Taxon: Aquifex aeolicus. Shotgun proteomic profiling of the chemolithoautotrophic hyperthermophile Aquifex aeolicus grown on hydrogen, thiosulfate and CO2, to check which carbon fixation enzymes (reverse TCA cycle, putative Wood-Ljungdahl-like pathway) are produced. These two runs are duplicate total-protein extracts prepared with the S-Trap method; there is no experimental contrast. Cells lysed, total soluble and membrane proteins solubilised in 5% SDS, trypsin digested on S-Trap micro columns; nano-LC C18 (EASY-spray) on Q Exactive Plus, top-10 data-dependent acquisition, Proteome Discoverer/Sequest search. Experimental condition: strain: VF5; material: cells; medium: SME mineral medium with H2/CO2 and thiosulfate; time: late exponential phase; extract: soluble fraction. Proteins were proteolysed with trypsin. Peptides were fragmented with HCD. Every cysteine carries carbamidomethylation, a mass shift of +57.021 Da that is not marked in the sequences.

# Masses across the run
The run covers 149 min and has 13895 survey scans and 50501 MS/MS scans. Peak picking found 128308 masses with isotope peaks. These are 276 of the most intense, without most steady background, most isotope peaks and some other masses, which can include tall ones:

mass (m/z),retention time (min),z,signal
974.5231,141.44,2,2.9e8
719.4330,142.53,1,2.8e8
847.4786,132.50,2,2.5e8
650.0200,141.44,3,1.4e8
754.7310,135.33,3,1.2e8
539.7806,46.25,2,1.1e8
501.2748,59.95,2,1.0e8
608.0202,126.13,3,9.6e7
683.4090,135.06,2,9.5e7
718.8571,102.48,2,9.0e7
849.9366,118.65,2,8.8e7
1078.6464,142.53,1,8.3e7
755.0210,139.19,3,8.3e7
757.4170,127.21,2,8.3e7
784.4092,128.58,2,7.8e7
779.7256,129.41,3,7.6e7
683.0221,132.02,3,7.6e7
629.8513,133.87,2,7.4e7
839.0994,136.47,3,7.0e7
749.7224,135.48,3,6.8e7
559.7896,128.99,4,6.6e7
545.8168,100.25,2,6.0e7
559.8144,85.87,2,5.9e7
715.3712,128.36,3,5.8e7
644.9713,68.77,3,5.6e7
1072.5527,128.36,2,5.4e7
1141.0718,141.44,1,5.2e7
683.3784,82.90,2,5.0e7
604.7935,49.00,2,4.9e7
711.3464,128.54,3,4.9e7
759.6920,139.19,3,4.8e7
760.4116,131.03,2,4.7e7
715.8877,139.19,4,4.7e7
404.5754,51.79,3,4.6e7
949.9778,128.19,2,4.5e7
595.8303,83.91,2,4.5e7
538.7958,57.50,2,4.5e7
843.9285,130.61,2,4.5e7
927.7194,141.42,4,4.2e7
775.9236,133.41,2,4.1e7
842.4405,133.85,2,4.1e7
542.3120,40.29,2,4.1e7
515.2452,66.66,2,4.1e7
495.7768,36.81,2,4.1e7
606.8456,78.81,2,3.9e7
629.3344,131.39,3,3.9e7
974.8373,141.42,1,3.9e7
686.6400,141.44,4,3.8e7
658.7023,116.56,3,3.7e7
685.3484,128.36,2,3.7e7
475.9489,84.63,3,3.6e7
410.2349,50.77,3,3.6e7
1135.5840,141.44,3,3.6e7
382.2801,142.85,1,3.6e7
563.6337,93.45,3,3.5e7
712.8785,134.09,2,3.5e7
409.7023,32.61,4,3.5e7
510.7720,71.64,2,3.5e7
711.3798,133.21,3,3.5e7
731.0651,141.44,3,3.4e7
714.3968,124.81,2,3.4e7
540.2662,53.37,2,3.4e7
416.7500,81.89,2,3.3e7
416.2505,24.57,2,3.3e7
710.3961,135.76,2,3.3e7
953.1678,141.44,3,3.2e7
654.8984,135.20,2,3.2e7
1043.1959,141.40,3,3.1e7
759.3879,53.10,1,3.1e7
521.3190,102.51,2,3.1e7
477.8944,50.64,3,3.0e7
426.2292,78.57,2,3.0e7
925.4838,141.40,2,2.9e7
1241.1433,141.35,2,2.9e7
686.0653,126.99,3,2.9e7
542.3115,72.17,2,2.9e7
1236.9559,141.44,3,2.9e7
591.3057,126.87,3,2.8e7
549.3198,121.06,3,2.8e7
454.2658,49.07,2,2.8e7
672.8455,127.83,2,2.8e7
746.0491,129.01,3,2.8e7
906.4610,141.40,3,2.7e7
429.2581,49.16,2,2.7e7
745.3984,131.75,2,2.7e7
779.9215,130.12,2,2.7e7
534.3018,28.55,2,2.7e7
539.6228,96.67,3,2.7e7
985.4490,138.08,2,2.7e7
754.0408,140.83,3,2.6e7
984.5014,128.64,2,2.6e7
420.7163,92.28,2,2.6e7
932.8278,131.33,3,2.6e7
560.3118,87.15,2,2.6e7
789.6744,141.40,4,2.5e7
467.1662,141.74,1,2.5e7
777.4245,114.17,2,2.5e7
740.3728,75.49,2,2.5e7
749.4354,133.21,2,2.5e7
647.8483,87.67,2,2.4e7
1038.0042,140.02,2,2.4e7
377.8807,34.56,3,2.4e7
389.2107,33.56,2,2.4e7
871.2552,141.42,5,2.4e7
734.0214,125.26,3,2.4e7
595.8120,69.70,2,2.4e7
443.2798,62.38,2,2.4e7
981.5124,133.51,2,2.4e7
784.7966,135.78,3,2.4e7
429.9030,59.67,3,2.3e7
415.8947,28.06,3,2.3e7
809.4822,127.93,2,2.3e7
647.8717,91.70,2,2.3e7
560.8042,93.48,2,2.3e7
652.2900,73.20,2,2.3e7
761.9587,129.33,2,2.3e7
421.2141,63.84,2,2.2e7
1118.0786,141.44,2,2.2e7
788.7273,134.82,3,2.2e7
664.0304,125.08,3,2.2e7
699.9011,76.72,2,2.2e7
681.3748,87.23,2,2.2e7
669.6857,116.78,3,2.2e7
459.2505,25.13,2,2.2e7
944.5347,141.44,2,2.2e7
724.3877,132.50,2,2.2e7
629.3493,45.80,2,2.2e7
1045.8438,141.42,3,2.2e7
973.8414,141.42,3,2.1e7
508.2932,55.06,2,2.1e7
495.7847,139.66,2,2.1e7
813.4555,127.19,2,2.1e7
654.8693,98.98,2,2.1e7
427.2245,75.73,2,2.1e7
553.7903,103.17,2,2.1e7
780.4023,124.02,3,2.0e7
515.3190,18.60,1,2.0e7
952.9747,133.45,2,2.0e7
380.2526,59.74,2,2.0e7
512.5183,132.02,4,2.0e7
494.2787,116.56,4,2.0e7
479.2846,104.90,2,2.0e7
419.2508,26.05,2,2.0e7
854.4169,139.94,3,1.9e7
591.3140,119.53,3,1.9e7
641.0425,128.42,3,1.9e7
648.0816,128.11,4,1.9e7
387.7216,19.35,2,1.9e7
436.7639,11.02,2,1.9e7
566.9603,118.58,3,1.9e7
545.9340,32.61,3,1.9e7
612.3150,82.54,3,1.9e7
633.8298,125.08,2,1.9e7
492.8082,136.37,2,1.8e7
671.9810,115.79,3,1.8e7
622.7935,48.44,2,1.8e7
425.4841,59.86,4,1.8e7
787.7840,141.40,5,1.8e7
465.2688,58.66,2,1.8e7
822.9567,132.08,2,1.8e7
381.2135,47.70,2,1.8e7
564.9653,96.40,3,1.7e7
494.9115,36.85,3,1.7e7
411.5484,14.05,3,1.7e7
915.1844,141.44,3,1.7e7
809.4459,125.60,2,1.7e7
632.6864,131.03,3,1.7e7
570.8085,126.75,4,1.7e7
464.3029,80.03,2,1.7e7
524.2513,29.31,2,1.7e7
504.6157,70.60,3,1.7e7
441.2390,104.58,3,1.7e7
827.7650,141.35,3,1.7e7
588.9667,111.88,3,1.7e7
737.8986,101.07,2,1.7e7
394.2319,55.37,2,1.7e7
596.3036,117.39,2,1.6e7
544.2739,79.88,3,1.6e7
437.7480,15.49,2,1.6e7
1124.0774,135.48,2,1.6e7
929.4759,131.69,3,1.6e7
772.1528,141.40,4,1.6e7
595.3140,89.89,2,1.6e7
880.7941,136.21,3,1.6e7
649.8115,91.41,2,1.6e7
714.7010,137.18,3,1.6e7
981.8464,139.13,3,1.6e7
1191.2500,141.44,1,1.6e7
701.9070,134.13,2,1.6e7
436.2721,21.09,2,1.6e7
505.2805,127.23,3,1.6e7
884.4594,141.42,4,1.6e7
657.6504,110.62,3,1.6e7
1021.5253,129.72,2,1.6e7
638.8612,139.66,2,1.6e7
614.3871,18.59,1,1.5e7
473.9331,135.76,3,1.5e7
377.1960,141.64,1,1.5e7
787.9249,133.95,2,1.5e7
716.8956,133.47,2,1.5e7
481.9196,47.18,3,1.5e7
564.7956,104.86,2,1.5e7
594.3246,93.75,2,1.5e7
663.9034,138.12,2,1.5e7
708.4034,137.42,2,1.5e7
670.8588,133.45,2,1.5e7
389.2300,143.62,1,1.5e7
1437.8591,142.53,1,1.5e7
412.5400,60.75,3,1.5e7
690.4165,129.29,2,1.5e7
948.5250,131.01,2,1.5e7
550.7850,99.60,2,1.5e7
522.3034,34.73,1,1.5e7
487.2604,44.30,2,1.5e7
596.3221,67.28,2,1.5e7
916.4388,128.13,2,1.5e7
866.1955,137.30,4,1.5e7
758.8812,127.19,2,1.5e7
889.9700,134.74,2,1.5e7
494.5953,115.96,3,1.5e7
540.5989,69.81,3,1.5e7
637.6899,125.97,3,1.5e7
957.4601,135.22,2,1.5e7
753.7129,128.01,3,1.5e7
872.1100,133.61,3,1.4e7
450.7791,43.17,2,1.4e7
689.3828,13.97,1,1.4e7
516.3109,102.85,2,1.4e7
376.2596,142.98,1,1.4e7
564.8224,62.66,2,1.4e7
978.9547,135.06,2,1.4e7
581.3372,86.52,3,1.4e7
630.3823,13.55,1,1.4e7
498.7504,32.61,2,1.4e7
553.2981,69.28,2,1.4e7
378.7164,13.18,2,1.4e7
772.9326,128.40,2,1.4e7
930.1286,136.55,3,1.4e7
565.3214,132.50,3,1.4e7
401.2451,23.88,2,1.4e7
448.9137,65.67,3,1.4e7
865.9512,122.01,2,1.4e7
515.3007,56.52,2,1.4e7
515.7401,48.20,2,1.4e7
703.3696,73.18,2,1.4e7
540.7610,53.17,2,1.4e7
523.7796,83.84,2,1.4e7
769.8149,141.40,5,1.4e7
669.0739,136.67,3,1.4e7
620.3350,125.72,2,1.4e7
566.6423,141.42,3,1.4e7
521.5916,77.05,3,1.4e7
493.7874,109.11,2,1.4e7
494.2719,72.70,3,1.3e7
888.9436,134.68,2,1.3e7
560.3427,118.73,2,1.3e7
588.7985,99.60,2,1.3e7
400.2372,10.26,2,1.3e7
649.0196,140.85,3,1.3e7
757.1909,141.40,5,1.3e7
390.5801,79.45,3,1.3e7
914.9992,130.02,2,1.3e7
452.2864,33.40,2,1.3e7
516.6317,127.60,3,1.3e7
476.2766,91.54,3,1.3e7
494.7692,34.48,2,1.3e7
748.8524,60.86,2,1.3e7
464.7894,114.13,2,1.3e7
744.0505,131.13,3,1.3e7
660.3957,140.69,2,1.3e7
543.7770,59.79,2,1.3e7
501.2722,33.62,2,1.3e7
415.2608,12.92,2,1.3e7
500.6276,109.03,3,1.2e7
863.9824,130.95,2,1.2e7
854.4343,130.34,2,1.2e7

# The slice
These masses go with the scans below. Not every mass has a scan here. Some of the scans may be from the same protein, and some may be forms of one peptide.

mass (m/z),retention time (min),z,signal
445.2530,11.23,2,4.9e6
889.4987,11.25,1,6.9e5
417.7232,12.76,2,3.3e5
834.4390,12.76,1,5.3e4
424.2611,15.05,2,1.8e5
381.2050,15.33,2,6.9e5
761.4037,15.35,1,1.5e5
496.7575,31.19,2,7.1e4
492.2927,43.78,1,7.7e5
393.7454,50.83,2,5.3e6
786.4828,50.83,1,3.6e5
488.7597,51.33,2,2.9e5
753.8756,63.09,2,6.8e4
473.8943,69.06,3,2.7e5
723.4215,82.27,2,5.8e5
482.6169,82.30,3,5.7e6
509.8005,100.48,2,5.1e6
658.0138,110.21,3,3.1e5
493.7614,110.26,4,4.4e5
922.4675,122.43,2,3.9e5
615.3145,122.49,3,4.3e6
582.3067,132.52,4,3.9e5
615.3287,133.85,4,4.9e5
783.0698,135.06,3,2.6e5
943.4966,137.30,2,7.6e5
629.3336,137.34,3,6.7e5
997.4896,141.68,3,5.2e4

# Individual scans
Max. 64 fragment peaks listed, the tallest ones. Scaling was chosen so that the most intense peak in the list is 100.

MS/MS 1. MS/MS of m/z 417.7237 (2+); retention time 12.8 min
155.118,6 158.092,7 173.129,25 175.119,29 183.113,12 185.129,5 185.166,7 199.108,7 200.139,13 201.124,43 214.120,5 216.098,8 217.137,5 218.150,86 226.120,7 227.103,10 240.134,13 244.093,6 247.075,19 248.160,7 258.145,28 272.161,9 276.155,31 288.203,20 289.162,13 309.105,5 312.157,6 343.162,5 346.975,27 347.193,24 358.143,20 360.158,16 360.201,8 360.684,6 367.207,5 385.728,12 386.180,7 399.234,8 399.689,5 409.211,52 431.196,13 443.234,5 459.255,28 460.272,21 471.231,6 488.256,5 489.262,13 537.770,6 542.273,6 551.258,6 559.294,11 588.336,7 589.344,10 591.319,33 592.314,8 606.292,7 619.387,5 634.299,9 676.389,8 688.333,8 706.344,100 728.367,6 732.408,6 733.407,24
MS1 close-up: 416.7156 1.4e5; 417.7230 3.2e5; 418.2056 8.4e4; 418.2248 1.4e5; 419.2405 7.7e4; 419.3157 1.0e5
Possible identities:
1) KDMLAEK - 99%
Annotation: {"y2": 276.155, "y3": 347.193, "y4": 460.272, "y5": 591.319, "y6": 706.344, "b4": 488.256, "b5": 559.294, "b6": 688.333, "y2-18": 258.145, "b2-18": 226.120, "b2-17": 227.103, "b3-17": 358.143, "b4-17": 471.231, "b5-17": 542.273, "p-17^2": 409.211, "internal DML": 360.158, "internal DMLA": 431.196}

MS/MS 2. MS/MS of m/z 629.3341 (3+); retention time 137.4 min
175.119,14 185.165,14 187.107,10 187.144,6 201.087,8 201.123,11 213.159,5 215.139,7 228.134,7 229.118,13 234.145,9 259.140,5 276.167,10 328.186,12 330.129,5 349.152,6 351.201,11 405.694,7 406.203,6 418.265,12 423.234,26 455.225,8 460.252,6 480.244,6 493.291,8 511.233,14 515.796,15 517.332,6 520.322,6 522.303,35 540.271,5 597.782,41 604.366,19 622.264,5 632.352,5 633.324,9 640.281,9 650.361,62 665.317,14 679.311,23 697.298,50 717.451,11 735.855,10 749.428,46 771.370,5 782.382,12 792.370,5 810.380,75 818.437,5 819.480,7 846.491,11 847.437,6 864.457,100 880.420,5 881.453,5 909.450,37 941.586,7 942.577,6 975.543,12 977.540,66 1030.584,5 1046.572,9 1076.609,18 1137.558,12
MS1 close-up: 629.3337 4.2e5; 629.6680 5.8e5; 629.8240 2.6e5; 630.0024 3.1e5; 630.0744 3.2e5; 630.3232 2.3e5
Possible identities:
1) CPPGVEGIVIDVQVFTR - 99%
Annotation: {"y1": 175.119, "y2": 276.167, "y3": 423.234, "y4": 522.303, "y5": 650.361, "y6": 749.428, "y7": 864.457, "y8": 977.540, "y9": 1076.609, "b5": 511.233, "b6": 640.281, "b7": 697.298, "b8": 810.380, "b9": 909.450, "b11": 1137.558, "y2-17": 259.140, "y5-18": 632.352, "y7-17": 847.437, "b6-18": 622.264, "b8-18": 792.370, "a8": 782.382, "a9": 881.453, "internal IV-28": 185.165, "internal VE-28": 201.123, "internal IV": 213.159, "internal VQ": 228.134, "internal VE": 229.118, "internal VID": 328.186, "internal PPGV": 351.201, "internal PPGVE": 480.244}
Probable second peptide in the scan: KGIGHPDTICDYLAEELSVALSK, 4+, precursor 629.82. Ions: y2 234.145, y4 418.265, b5 493.291, y5 517.332, y6 604.366, y7 717.451, y8 846.491, y10 1046.572

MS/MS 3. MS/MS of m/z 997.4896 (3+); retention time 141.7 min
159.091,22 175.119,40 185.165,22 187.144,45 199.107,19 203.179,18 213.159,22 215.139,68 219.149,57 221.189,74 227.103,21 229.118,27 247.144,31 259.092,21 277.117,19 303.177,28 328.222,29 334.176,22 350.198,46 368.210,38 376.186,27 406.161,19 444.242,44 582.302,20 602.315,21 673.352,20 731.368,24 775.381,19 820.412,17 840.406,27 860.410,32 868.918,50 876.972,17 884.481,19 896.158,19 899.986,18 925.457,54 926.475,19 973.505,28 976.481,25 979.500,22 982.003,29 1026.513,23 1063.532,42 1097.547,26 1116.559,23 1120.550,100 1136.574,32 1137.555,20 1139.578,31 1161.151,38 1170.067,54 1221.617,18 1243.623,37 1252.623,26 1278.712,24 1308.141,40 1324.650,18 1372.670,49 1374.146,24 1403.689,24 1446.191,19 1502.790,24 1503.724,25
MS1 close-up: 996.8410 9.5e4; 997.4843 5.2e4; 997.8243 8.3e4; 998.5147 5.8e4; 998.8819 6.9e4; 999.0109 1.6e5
Possible identities:
1) VFEEFVNYILGRPENFFEDEDLIR - 99%
Annotation: {"y1": 175.119, "y13^2": 840.406, "y14^2": 868.918, "y15^2": 925.457, "y16^2": 982.003, "y17^2": 1063.532, "y18^2": 1120.550, "y20^2": 1243.623, "y21^2": 1308.141, "y22^2": 1372.670, "y23^2": 1446.191, "b2": 247.144, "b3": 376.186, "y14-17^2": 860.410, "a2": 219.149, "internal FEE": 406.161}
Probable second peptide in the scan: VDLVVFRENTDDVYAGVEFFAGTPEAK, 3+, precursor 996.83. Ions: y4 444.242, y6 602.315, y7 673.352, y12 1252.623

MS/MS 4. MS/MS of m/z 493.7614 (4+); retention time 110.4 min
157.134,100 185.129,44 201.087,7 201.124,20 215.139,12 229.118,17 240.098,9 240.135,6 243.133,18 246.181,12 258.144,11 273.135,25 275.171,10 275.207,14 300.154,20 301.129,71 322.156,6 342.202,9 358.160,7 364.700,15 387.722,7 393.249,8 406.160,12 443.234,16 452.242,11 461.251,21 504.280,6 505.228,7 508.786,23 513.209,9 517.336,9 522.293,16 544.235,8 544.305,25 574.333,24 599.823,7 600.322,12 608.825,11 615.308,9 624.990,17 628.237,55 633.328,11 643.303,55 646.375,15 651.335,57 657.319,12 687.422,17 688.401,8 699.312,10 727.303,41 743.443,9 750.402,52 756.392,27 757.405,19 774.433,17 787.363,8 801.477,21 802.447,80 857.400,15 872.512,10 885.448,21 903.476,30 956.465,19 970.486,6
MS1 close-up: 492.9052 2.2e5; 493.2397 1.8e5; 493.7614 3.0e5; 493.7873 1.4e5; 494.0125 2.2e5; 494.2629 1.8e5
Possible identities:
1) VEREELEALEQELEKK - 99%
Annotation: {"y2": 275.207, "y4": 517.336, "y5": 646.375, "y6": 774.433, "y6^2": 387.722, "y7": 903.476, "y7^2": 452.242, "y8^2": 508.786, "y9^2": 544.305, "y10^2": 608.825, "y15^3": 624.990, "b2": 229.118, "b5": 643.303, "b5^2": 322.156, "b6": 756.392, "b8": 956.465, "y6-17": 757.405, "y7-18^2": 443.234, "y10-18^2": 599.823, "a2": 201.124, "a5": 615.308, "internal EREE": 544.235}
Probable second peptide in the scan: HYPDDVVEEFVK, 3+, precursor 492.91. Ions: y2 246.181, b2 301.129, y3 393.249, b4 513.209, y4 522.293, b5 628.237, y5 651.335, b6 727.303, y6 750.402

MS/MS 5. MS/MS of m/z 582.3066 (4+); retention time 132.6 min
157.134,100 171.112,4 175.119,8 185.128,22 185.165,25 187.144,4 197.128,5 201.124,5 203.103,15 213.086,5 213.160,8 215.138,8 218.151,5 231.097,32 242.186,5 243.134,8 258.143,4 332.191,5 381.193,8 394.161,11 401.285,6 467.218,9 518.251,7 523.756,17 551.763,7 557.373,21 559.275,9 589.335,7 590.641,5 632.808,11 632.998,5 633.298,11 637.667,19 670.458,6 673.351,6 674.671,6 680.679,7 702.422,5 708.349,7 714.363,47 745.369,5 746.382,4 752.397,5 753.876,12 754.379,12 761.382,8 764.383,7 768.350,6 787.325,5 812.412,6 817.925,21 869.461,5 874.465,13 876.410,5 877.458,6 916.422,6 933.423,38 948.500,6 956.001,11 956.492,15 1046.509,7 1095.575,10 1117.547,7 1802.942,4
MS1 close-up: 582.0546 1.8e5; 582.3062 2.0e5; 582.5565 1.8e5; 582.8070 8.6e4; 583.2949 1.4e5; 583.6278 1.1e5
Possible identities:
1) AITEYLKEIFAIGDKDGENAK isolated at M+1 - 99%
Annotation: {"y2": 218.151, "y3": 332.191, "y5": 518.251, "y7": 761.382, "y7^2": 381.193, "y8": 876.410, "y9": 933.423, "y9^2": 467.218, "y10": 1046.509, "y10^2": 523.756, "y11": 1117.547, "y11^2": 559.275, "y12^2": 632.808, "y14^2": 753.876, "y15^2": 817.925, "y16^2": 874.465, "y17^2": 956.001, "y17^3": 637.667, "y18^3": 680.679, "y19^3": 714.363, "b2": 185.128, "b8": 948.500, "y2-17": 201.124, "y14-17^2": 745.369, "b6-18": 673.351, "a2": 157.134, "internal IG": 171.112, "internal IT-28": 187.144, "internal IT-18": 197.128, "internal TE-28": 203.103, "internal TE-18": 213.086, "internal IT": 215.138, "internal TE": 231.097, "internal LK": 242.186, "internal EI": 243.134, "internal KE": 258.143, "internal TEY": 394.161, "y14^2 M+1": 754.379}

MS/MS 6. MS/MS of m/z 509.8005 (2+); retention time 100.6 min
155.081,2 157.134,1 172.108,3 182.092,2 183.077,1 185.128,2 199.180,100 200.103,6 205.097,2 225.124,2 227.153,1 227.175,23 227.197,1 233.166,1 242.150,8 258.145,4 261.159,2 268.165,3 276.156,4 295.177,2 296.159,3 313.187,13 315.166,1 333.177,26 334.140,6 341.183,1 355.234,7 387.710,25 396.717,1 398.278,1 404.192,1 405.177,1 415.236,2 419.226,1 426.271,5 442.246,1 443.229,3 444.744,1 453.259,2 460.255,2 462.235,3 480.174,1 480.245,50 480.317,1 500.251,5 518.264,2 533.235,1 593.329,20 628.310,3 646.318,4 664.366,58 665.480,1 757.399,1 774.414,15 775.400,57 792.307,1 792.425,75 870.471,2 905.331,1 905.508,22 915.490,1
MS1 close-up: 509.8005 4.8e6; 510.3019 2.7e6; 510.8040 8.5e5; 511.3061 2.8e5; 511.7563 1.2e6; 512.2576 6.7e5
Possible identities:
1) LLQAIFGEK - 99%
Annotation: {"y2": 276.156, "y3": 333.177, "y4": 480.245, "y5": 593.329, "y6": 664.366, "y7": 792.425, "y7^2": 396.717, "y8": 905.508, "y8^2": 453.259, "b2": 227.175, "b3": 355.234, "b4": 426.271, "y2-18": 258.145, "y3-18": 315.166, "y4-18": 462.235, "y7-18": 774.414, "y7-17": 775.400, "y7-18^2": 387.710, "y8-17^2": 444.744, "a2": 199.180, "a4": 398.278, "internal AI-28": 157.134, "internal QA-28": 172.108, "internal AI": 185.128, "internal QA": 200.103, "internal FG": 205.097, "internal IF-28": 233.166, "internal LQ": 242.150, "internal IF": 261.159, "internal LQA": 313.187, "internal FGE": 334.140, "internal QAIF": 460.255}

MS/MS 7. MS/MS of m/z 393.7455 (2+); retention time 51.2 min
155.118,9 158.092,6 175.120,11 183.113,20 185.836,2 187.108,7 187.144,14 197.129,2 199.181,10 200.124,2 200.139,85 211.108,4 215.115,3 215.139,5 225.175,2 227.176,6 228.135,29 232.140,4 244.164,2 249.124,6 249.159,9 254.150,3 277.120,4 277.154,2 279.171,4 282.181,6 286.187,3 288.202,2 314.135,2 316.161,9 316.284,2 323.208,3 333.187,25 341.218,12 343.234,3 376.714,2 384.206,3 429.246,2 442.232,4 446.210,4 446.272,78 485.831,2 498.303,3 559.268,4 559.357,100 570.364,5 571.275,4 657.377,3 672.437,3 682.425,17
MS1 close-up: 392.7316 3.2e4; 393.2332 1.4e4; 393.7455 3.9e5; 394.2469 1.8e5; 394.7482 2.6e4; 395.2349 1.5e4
Possible identities:
1) NLIITGR - 99%
Annotation: {"y1": 175.120, "y2": 232.140, "y3": 333.187, "y4": 446.272, "y5": 559.357, "y6": 672.437, "b2": 228.135, "b3": 341.218, "y1-17": 158.092, "y2-17": 215.115, "y3-17": 316.161, "y4-17": 429.246, "b2-17": 211.108, "b3-18": 323.208, "a2": 200.139, "internal IT-28": 187.144, "internal IT-18": 197.129, "internal LI-28": 199.181, "internal IT": 215.139, "internal LI": 227.176}

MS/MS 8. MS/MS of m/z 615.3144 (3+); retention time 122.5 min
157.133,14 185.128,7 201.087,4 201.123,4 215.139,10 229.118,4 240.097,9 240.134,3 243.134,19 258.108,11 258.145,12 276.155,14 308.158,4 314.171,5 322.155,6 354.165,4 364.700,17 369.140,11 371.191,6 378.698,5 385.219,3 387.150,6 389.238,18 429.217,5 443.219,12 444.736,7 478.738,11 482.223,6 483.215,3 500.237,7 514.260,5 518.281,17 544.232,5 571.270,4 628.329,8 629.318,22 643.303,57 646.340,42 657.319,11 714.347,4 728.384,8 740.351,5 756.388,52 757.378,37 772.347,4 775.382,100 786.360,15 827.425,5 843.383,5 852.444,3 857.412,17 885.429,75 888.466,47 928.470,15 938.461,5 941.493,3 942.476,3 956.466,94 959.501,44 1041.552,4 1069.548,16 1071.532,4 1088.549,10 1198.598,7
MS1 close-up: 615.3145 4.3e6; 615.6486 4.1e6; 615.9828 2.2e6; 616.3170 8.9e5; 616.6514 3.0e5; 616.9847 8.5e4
Compared with scan 4, this peptide measures about 128.10 Da lighter. The peaks in common include that scan's b2, b5, b5^2, b6 and b8. Shifted by that mass, divided by the ion's charge: scan 4's y4 to 389.238 (y3 here), y5 to 518.281 (y4 here), y6 to 646.340 (y5 here), y7 to 775.382 (y6 here), y8^2 to 444.736 (y7^2 here).
Possible identities:
1) VEREELEALEQELEK - 99%
Annotation: {"y2": 276.155, "y3": 389.238, "y4": 518.281, "y5": 646.340, "y6": 775.382, "y7": 888.466, "y7^2": 444.736, "y8": 959.501, "y9": 1088.549, "b2": 229.118, "b3": 385.219, "b4": 514.260, "b5": 643.303, "b5^2": 322.155, "b6": 756.388, "b6^2": 378.698, "b7": 885.429, "b7^2": 443.219, "b8": 956.466, "b8^2": 478.738, "b9": 1069.548, "b10": 1198.598, "y2-18": 258.145, "y5-18": 628.329, "y5-17": 629.318, "y6-18": 757.378, "y8-18": 941.493, "y8-17": 942.476, "b8-18": 938.461, "a2": 201.123, "a8": 928.470, "a9": 1041.552, "internal AL-28": 157.133, "internal AL": 185.128, "internal EA": 201.087, "internal EL-28": 215.139, "internal EQ-18": 240.097, "internal EL": 243.134, "internal EQ": 258.108, "internal LEA": 314.171, "internal EQE-18": 369.140, "internal LEQ": 371.191, "internal EQE": 387.150, "internal LEQE": 500.237, "internal EREE": 544.232}

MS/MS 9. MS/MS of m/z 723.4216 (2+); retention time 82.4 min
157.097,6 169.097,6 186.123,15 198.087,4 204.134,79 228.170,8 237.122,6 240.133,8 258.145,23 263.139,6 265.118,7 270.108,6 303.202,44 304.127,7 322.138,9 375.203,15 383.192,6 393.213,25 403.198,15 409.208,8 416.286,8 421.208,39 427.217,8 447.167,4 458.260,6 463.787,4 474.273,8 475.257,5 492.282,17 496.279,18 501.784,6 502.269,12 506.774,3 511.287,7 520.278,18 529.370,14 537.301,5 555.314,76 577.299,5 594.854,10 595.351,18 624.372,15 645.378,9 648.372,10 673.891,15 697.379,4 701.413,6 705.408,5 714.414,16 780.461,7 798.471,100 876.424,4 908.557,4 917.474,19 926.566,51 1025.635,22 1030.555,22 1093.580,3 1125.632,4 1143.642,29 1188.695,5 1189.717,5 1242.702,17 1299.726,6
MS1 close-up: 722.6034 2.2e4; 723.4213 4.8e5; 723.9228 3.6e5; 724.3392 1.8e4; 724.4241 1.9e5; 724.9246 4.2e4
Possible identities:
1) VGTYVKPGDILVGK - 99%
Annotation: {"y2": 204.134, "y3": 303.202, "y4": 416.286, "y5": 529.370, "y7": 701.413, "y8": 798.471, "y9": 926.566, "y9^2": 463.787, "y10": 1025.635, "y11": 1188.695, "y11^2": 594.854, "y12^2": 645.378, "y13^2": 673.891, "b2": 157.097, "b3": 258.145, "b4": 421.208, "b5": 520.278, "b6": 648.372, "b9": 917.474, "b10": 1030.555, "b11": 1143.642, "b12": 1242.702, "b13": 1299.726, "y2-18": 186.123, "y8-18": 780.461, "y9-18": 908.557, "b3-18": 240.133, "b4-18": 403.198, "b5-18": 502.269, "b8-17^2": 393.213, "b10-18^2": 506.774, "b11-18": 1125.632, "a5": 492.282, "p-18^2": 714.414, "internal VK": 228.170, "internal TY-28": 237.122, "internal YV": 263.139, "internal TY": 265.118, "internal PGD": 270.108, "internal GTY-18": 304.127, "internal GTY": 322.138, "internal PGDI": 383.192, "internal PGDIL": 496.279}

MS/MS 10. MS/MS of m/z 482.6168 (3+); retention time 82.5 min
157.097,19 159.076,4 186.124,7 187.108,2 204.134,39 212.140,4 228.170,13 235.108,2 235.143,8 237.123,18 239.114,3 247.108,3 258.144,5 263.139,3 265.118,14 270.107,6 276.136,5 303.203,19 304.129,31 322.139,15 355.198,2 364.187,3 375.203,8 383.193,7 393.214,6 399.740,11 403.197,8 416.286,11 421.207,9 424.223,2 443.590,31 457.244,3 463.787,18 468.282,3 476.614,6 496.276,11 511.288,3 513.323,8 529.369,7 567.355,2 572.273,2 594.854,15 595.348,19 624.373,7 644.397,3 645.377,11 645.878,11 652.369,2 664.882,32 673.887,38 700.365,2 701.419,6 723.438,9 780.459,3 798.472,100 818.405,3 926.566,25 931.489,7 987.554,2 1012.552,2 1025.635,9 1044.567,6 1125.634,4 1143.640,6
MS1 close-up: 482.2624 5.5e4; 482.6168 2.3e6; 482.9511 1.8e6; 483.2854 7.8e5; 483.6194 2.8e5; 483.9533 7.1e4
The same neutral mass as scan 9, in a different charge state and at about the same time. The peaks in common include scan 9's y7, y8, y9, y9^2, y10, y11^2, y12^2 and y13^2.
Possible identities:
1) VGTYVKPGDILVGK - 99%
Annotation: {"y2": 204.134, "y3": 303.203, "y4": 416.286, "y5": 529.369, "y6": 644.397, "y7": 701.419, "y8": 798.472, "y8^2": 399.740, "y9": 926.566, "y9^2": 463.787, "y10": 1025.635, "y10^2": 513.323, "y11^2": 594.854, "y12^2": 645.377, "y13^2": 673.887, "b2": 157.097, "b3": 258.144, "b4": 421.207, "b11": 1143.640, "y2-18": 186.124, "y2-17": 187.108, "y8-18": 780.459, "y13-18^2": 664.882, "b4-18": 403.197, "b8-17^2": 393.214, "b10-18": 1012.552, "b11-18": 1125.634, "p-18^3": 476.614, "internal GT": 159.076, "internal VK": 228.170, "internal YV-28": 235.143, "internal TY-28": 237.123, "internal TY-18": 247.108, "internal YV": 263.139, "internal TY": 265.118, "internal PGD": 270.107, "internal GTY-18": 304.129, "internal GTY": 322.139, "internal TYV": 364.187, "internal PGDI": 383.193, "internal PGDIL": 496.276, "internal PGDILV": 595.348, "y12^2 M+1": 645.878}

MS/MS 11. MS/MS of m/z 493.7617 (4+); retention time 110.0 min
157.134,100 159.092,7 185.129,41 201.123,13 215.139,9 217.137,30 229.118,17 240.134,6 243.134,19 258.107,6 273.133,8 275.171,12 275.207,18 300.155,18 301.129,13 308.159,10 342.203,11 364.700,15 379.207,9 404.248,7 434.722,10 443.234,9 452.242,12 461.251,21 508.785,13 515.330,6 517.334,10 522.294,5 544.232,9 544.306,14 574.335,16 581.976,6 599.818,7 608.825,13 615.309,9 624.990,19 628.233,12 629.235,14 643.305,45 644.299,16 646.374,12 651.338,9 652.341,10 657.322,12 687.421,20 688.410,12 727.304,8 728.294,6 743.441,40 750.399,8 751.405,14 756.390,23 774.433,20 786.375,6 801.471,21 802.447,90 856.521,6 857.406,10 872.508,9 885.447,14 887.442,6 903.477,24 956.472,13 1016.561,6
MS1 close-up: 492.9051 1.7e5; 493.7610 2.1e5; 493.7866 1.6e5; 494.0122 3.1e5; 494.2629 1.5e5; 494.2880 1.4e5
Same precursor as scan 4 and at about the same time. Shared peaks include that scan's y5, y6, y7, y7^2, y8^2, y9^2, y10^2 and y15^3.
Possible identities:
1) VEREELEALEQELEKK - 99%
Annotation: {"y2": 275.207, "y3": 404.248, "y4": 517.334, "y5": 646.374, "y6": 774.433, "y7": 903.477, "y7^2": 452.242, "y8": 1016.561, "y8^2": 508.785, "y9^2": 544.306, "y10^2": 608.825, "y14^3": 581.976, "y15^3": 624.990, "b2": 229.118, "b5": 643.305, "b6": 756.390, "b8": 956.472, "y6-17^2": 379.207, "y7-18^2": 443.234, "y10-18^2": 599.818, "a2": 201.123, "a5": 615.309, "internal EREE": 544.232}
Probable second peptide in the scan: ALDLLWQK, 2+, precursor 493.79. Ions: b2 185.129, y2 275.171, b3 300.155, y3 461.251, y4 574.335, y5 687.421, y6 802.447

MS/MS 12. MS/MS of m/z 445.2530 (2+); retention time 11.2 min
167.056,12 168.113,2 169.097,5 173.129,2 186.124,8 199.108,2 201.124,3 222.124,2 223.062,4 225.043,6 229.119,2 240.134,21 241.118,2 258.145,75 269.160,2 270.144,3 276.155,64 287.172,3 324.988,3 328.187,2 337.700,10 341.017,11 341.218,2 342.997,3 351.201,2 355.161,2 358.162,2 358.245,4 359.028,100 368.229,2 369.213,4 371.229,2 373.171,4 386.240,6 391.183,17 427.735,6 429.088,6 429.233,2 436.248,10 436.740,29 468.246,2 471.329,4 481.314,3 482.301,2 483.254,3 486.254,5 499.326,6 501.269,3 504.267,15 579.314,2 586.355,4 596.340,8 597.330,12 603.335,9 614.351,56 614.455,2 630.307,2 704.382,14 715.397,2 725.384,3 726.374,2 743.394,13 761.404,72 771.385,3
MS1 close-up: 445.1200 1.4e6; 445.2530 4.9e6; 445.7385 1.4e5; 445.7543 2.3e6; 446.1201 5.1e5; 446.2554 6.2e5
Possible identities:
1) KGTVIDEK - 99%
Annotation: {"y2": 276.155, "y3": 391.183, "y4": 504.267, "y5": 603.335, "y6": 704.382, "y7": 761.404, "b2": 186.124, "b3": 287.172, "b4": 386.240, "b5": 499.326, "b6": 614.351, "b7": 743.394, "y2-18": 258.145, "y3-18": 373.171, "y4-18": 486.254, "b2-18": 168.113, "b2-17": 169.097, "b3-18": 269.160, "b3-17": 270.144, "b4-18": 368.229, "b4-17": 369.213, "b5-18": 481.314, "b5-17": 482.301, "b6-18": 596.340, "b6-17": 597.330, "b7-18": 725.384, "b7-17": 726.374, "a4": 358.245, "a5": 471.329, "a6": 586.355, "a7": 715.397, "p-18^2": 436.248, "p-17^2": 436.740, "internal TV-28": 173.129, "internal TV": 201.124, "internal ID": 229.119, "internal VID": 328.187, "internal IDE": 358.162, "internal GTVI": 371.229, "internal TVID": 429.233}

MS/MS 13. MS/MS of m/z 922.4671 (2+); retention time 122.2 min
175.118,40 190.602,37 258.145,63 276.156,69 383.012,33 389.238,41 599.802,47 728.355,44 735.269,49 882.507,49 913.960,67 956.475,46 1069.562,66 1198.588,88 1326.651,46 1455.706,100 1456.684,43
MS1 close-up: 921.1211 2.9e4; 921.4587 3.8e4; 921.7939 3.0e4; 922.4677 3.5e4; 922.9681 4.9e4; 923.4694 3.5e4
Same neutral mass as scan 8, at another charge and at about the same time. The peaks in common include scan 8's b8, b9, b10, y2 and y3.
Possible identities:
1) VEREELEALEQELEK - 90%
Annotation: {"y2": 276.156, "y3": 389.238, "b8": 956.475, "b9": 1069.562, "b10": 1198.588, "b10^2": 599.802, "b11": 1326.651, "b12": 1455.706, "b12^2": 728.355, "y2-18": 258.145, "p-17^2": 913.960}

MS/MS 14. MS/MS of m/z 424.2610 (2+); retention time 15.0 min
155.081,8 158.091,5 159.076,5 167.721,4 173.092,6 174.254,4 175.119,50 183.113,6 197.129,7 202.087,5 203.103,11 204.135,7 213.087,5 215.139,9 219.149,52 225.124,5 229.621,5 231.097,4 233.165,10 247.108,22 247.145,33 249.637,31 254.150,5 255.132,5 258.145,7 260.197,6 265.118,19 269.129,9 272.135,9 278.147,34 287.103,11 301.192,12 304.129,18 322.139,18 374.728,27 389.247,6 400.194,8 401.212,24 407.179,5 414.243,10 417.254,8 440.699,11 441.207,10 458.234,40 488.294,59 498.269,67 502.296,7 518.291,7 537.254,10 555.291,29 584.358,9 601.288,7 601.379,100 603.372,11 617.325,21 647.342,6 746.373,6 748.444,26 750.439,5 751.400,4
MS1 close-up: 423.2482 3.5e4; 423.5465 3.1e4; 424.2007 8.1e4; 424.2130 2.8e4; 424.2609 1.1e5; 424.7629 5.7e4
Possible identities:
1) VFIANKR - 99%
Annotation: {"y1": 175.119, "y3": 417.254, "y4": 488.294, "y5": 601.379, "y5^2": 301.192, "y6": 748.444, "y6^2": 374.728, "b2": 247.145, "y1-17": 158.091, "y5-17": 584.358, "a2": 219.149}

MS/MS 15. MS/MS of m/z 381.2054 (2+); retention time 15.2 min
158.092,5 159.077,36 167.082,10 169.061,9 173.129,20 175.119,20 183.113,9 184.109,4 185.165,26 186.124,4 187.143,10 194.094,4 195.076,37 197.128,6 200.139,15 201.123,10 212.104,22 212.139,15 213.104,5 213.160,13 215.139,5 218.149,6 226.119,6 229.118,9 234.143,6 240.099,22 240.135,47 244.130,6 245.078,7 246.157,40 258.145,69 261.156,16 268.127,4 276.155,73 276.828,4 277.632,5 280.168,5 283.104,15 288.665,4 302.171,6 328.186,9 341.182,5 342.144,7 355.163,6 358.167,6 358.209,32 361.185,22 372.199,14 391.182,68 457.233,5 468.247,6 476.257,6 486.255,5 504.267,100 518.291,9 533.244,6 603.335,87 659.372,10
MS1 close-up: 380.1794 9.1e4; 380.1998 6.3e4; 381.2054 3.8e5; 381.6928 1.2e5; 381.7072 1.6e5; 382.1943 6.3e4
Relative to scan 12, this peptide measures about 128.10 Da lighter. The peaks in common include scan 12's y2, y3, y4 and y5. Shifted by that mass: scan 12's b3 to 159.077 (b2 here), b4 to 258.145 (b3 here), b6 to 486.255 (b5 here).
Possible identities:
1) GTVIDEK - 90%
Annotation: {"y2": 276.155, "y3": 391.182, "y4": 504.267, "y5": 603.335, "y5^2": 302.171, "b2": 159.077, "b3": 258.145, "b5": 486.255, "b3-18": 240.135, "b5-18": 468.247, "p-18^2": 372.199, "internal TV-28": 173.129, "internal TV-18": 183.113, "internal VI-28": 185.165, "internal TV": 201.123, "internal VI": 213.160, "internal ID": 229.118, "internal DE": 245.078, "internal VID": 328.186}

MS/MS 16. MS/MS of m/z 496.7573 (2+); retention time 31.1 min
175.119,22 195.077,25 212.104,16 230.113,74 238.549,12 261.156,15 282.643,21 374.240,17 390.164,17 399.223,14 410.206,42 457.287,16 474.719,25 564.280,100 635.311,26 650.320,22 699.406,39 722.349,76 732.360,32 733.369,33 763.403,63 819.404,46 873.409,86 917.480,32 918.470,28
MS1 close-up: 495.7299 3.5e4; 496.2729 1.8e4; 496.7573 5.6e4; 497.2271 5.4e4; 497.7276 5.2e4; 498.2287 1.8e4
Possible identities:
1) TQIEM[Oxidation]LNK - 99%
Annotation: {"y2": 261.156, "y3": 374.240, "y5": 650.320, "y6": 763.403, "b2": 230.113, "b6": 732.360, "y6-64": 699.406, "b2-18": 212.104}

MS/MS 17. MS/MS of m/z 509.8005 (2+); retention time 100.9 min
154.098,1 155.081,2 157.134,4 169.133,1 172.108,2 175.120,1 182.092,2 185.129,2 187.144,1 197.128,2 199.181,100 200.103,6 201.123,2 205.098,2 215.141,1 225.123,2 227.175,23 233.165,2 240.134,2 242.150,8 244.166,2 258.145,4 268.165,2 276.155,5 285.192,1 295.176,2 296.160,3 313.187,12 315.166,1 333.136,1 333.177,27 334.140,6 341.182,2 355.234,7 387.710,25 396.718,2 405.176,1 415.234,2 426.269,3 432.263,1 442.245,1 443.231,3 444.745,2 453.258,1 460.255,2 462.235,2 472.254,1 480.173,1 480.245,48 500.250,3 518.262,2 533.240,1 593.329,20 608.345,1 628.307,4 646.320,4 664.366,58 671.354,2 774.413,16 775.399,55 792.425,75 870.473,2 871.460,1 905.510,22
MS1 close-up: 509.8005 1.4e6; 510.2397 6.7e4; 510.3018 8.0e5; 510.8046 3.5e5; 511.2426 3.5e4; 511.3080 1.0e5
Same precursor as scan 6 and at about the same time. Shared peaks include that scan's y3, y4, y5, y6, y7, y7^2, y8 and y8^2.
Possible identities:
1) LLQAIFGEK - 99%
Annotation: {"y2": 276.155, "y3": 333.177, "y4": 480.245, "y5": 593.329, "y6": 664.366, "y7": 792.425, "y7^2": 396.718, "y8": 905.510, "y8^2": 453.258, "b2": 227.175, "b3": 355.234, "b4": 426.269, "y2-18": 258.145, "y3-18": 315.166, "y4-18": 462.235, "y7-18": 774.413, "y7-17": 775.399, "y7-18^2": 387.710, "y8-17^2": 444.745, "a2": 199.181, "internal AI-28": 157.134, "internal QA-28": 172.108, "internal AI": 185.129, "internal QA": 200.103, "internal FG": 205.098, "internal LQ": 242.150, "internal LQA": 313.187, "internal FGE": 334.140, "internal QAIF": 460.255}

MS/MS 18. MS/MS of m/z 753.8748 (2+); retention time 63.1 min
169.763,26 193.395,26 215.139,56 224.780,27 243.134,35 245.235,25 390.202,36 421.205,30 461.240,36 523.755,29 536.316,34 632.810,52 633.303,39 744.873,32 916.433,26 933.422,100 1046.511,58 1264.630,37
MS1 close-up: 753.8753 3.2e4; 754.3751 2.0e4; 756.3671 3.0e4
Possible identities:
1) EIFAIGDKDGENAK - 90%
Annotation: {"y9": 933.422, "y12": 1264.630, "y12^2": 632.810, "b2": 243.134, "b3": 390.202, "b4": 461.240, "b10": 1046.511, "b10^2": 523.755, "a2": 215.139, "p-18^2": 744.873}

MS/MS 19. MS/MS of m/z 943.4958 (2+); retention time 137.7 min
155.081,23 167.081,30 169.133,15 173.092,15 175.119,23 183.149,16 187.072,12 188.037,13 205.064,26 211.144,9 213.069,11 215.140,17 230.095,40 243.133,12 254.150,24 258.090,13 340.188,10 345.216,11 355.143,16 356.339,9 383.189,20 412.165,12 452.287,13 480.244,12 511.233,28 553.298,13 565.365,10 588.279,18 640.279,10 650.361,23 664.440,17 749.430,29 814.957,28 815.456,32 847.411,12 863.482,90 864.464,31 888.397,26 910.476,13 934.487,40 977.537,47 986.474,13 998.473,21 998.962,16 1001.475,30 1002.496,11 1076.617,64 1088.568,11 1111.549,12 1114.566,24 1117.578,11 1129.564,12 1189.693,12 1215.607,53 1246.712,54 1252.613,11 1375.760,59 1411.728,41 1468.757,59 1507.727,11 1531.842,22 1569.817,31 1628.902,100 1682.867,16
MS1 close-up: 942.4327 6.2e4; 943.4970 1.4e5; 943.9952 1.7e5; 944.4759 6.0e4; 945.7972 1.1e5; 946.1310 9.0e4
Same neutral mass as scan 2, in a different charge state and at about the same time. The peaks in common include scan 2's b5, b6, y1, y5, y6, y7, y8 and y9.
Possible identities:
1) CPPGVEGIVIDVQVFTR - 99%
Annotation: {"y1": 175.119, "y5": 650.361, "y6": 749.430, "y7": 864.464, "y8": 977.537, "y9": 1076.617, "y10": 1189.693, "y11": 1246.712, "y12": 1375.760, "y14": 1531.842, "y15": 1628.902, "y15^2": 814.957, "y16^2": 863.482, "b2": 258.090, "b3": 355.143, "b4": 412.165, "b5": 511.233, "b6": 640.279, "a2": 230.095, "p-18^2": 934.487, "internal PG": 155.081, "internal EG": 187.072, "internal PGV": 254.150, "internal PPGVE": 480.244, "internal PGVEGI": 553.298, "y15^2 M+1": 815.456}

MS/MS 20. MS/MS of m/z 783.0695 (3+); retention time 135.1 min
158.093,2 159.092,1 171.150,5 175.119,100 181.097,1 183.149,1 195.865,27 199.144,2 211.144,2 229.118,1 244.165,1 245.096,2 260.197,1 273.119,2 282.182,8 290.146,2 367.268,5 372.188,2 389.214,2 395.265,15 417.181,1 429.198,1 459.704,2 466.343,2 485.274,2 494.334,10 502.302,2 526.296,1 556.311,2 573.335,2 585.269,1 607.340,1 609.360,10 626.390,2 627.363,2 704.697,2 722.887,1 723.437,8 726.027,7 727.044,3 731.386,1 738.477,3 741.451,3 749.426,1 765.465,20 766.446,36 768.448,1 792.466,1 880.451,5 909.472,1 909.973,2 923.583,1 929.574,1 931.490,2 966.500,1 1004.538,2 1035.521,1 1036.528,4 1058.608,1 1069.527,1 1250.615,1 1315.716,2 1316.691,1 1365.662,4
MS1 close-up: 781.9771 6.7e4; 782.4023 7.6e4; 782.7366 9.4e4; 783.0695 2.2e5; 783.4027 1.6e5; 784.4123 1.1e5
Possible identities:
1) GIPM[Oxidation]ATPAFEGAEEDAIKELLK isolated at M+1 - 85%
Annotation: {"y2": 260.197, "y8": 929.574, "y9": 1058.608, "y12": 1315.716, "y13^2": 722.887, "y16^2": 880.451, "y18^2": 966.500}

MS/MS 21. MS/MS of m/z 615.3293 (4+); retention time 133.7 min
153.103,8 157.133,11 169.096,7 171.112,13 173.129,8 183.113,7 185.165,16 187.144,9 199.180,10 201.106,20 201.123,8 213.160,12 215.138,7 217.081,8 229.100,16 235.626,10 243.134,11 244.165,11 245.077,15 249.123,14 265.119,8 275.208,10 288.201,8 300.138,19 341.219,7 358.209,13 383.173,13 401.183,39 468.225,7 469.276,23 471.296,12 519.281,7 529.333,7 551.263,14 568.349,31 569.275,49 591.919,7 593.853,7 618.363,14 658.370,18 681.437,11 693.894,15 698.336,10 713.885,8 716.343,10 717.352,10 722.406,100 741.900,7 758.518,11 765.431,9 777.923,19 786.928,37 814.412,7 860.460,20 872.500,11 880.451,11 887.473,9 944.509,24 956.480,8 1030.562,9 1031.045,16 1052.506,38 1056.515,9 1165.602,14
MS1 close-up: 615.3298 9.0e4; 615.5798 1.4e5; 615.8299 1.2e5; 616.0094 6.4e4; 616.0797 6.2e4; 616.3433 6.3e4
Possible identities:
1) GIPMATPAFEGAEEDAIKELLKK - 99%
Annotation: {"y2": 275.208, "y6": 758.518, "y9^2": 529.333, "y10^2": 593.853, "y11^2": 658.370, "y12^2": 693.894, "y13^2": 722.406, "y14^2": 786.928, "y15^2": 860.460, "y17^2": 944.509, "y19^2": 1030.562, "b2": 171.112, "y13-17^2": 713.885, "y14-18^2": 777.923, "y16-17^2": 887.473, "b2-18": 153.103, "internal PMA": 300.138, "internal PMAT": 401.183, "internal PMATPA": 569.275}
Probable second peptide in the scan: VLQQVIINGDFFINPK, 3+, precursor 615.68. Ions: b2 213.160, y2 244.165, b3 341.219, y3 358.209, b4 469.276, b5 568.349, y5 618.363, y6 765.431, y7 880.451

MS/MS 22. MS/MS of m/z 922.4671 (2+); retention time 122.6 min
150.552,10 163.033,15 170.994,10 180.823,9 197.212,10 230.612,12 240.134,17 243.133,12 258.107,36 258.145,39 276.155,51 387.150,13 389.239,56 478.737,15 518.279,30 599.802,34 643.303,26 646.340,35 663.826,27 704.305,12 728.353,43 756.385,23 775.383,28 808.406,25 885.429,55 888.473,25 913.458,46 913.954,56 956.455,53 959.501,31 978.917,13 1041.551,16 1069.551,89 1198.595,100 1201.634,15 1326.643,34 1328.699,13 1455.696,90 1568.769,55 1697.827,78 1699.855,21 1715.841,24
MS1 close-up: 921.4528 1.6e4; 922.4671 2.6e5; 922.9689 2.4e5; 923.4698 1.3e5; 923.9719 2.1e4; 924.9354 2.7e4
The same precursor as scan 13 and at about the same time. Recurring here: scan 13's b9, b10, b10^2, b11, b12, b12^2, y2 and y3.
Possible identities:
1) VEREELEALEQELEK - 99%
Annotation: {"y2": 276.155, "y3": 389.239, "y4": 518.279, "y5": 646.340, "y6": 775.383, "y7": 888.473, "y8": 959.501, "y10": 1201.634, "y13^2": 808.406, "b5": 643.303, "b6": 756.385, "b7": 885.429, "b8": 956.455, "b8^2": 478.737, "b9": 1069.551, "b10": 1198.595, "b10^2": 599.802, "b11": 1326.643, "b11^2": 663.826, "b12": 1455.696, "b12^2": 728.353, "b13": 1568.769, "b14": 1697.827, "y2-18": 258.145, "a9": 1041.551, "p-18^2": 913.458, "p-17^2": 913.954, "internal EL": 243.133, "internal EQ": 258.107, "internal EQE": 387.150}

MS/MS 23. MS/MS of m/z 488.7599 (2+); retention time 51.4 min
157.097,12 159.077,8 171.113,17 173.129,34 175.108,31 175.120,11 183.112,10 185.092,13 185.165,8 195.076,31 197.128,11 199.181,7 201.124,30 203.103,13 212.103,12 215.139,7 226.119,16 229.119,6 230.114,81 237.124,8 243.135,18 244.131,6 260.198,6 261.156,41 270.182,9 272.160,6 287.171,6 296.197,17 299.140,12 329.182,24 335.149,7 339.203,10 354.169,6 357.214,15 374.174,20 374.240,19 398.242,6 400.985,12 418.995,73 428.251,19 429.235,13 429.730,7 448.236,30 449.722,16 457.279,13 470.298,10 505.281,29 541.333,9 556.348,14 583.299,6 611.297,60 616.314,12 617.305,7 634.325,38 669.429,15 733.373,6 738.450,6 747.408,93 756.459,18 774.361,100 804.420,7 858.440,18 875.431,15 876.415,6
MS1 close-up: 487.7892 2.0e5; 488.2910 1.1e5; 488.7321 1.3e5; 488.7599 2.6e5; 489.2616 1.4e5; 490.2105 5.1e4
Compared with scan 16, this peptide measures about 15.99 Da lighter. The peaks in common include scan 16's b2, y2 and y3. Moved by the same mass: that scan's y5 to 634.325, y6 to 747.408.
Possible identities:
1) TQIEMLNK - 99%
Annotation: {"y2": 261.156, "y3": 374.240, "y4": 505.281, "y5": 634.325, "y6": 747.408, "b2": 230.114, "y2-17": 244.131, "y3-17": 357.214, "y5-18": 616.314, "y7-17": 858.440, "y7-18^2": 429.235, "b2-18": 212.103, "internal IEM": 374.174}

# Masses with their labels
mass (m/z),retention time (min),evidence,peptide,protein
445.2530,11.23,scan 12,KGTVIDEK,rpoB
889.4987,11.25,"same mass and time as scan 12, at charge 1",KGTVIDEK,rpoB
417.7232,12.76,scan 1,KDMLAEK,rpoB
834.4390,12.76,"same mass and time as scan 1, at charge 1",KDMLAEK,rpoB
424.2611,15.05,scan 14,VFIANKR,rpoB
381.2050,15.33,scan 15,GTVIDEK,rpoB
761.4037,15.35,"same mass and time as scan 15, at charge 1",GTVIDEK,rpoB
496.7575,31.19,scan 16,TQIEM[Oxidation]LNK,rpoB
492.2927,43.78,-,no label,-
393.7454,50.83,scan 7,NLIITGR,rpoB
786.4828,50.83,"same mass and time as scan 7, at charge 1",NLIITGR,rpoB
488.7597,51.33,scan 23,TQIEMLNK,rpoB
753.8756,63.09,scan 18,EIFAIGDKDGENAK,rpoB
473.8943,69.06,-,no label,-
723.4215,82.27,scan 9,VGTYVKPGDILVGK,rpoB
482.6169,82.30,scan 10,VGTYVKPGDILVGK,rpoB
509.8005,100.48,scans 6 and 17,LLQAIFGEK,rpoB
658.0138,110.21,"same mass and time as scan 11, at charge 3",VEREELEALEQELEKK,rpoB
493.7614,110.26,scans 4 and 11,VEREELEALEQELEKK,rpoB
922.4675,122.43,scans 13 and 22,VEREELEALEQELEK,rpoB
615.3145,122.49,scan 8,VEREELEALEQELEK,rpoB
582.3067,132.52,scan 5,AITEYLKEIFAIGDKDGENAK isolated at M+1,rpoB
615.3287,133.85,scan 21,GIPMATPAFEGAEEDAIKELLKK,rpoB
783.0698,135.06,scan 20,GIPM[Oxidation]ATPAFEGAEEDAIKELLK isolated at M+1,rpoB
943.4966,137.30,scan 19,CPPGVEGIVIDVQVFTR,rpoB
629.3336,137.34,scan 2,CPPGVEGIVIDVQVFTR,rpoB
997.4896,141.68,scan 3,VFEEFVNYILGRPENFFEDEDLIR,rpoB

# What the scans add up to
- Scans 1, 2, 3, 4, 5, 6, 7, 8, 9, 10, 11, 12, 13, 14, 15, 16, 17, 18, 19, 20, 21, 22 and 23: 16 peptides of DNA-directed RNA polymerase subunit beta (rpoB, O67762). These scans cover residues 957-970, 985-993, 1004-1020, 1026-1048, 1050-1056, 1082-1113, 1124-1131, 1156-1162, 1244-1264 and 1289-1311 of its 1468 residues.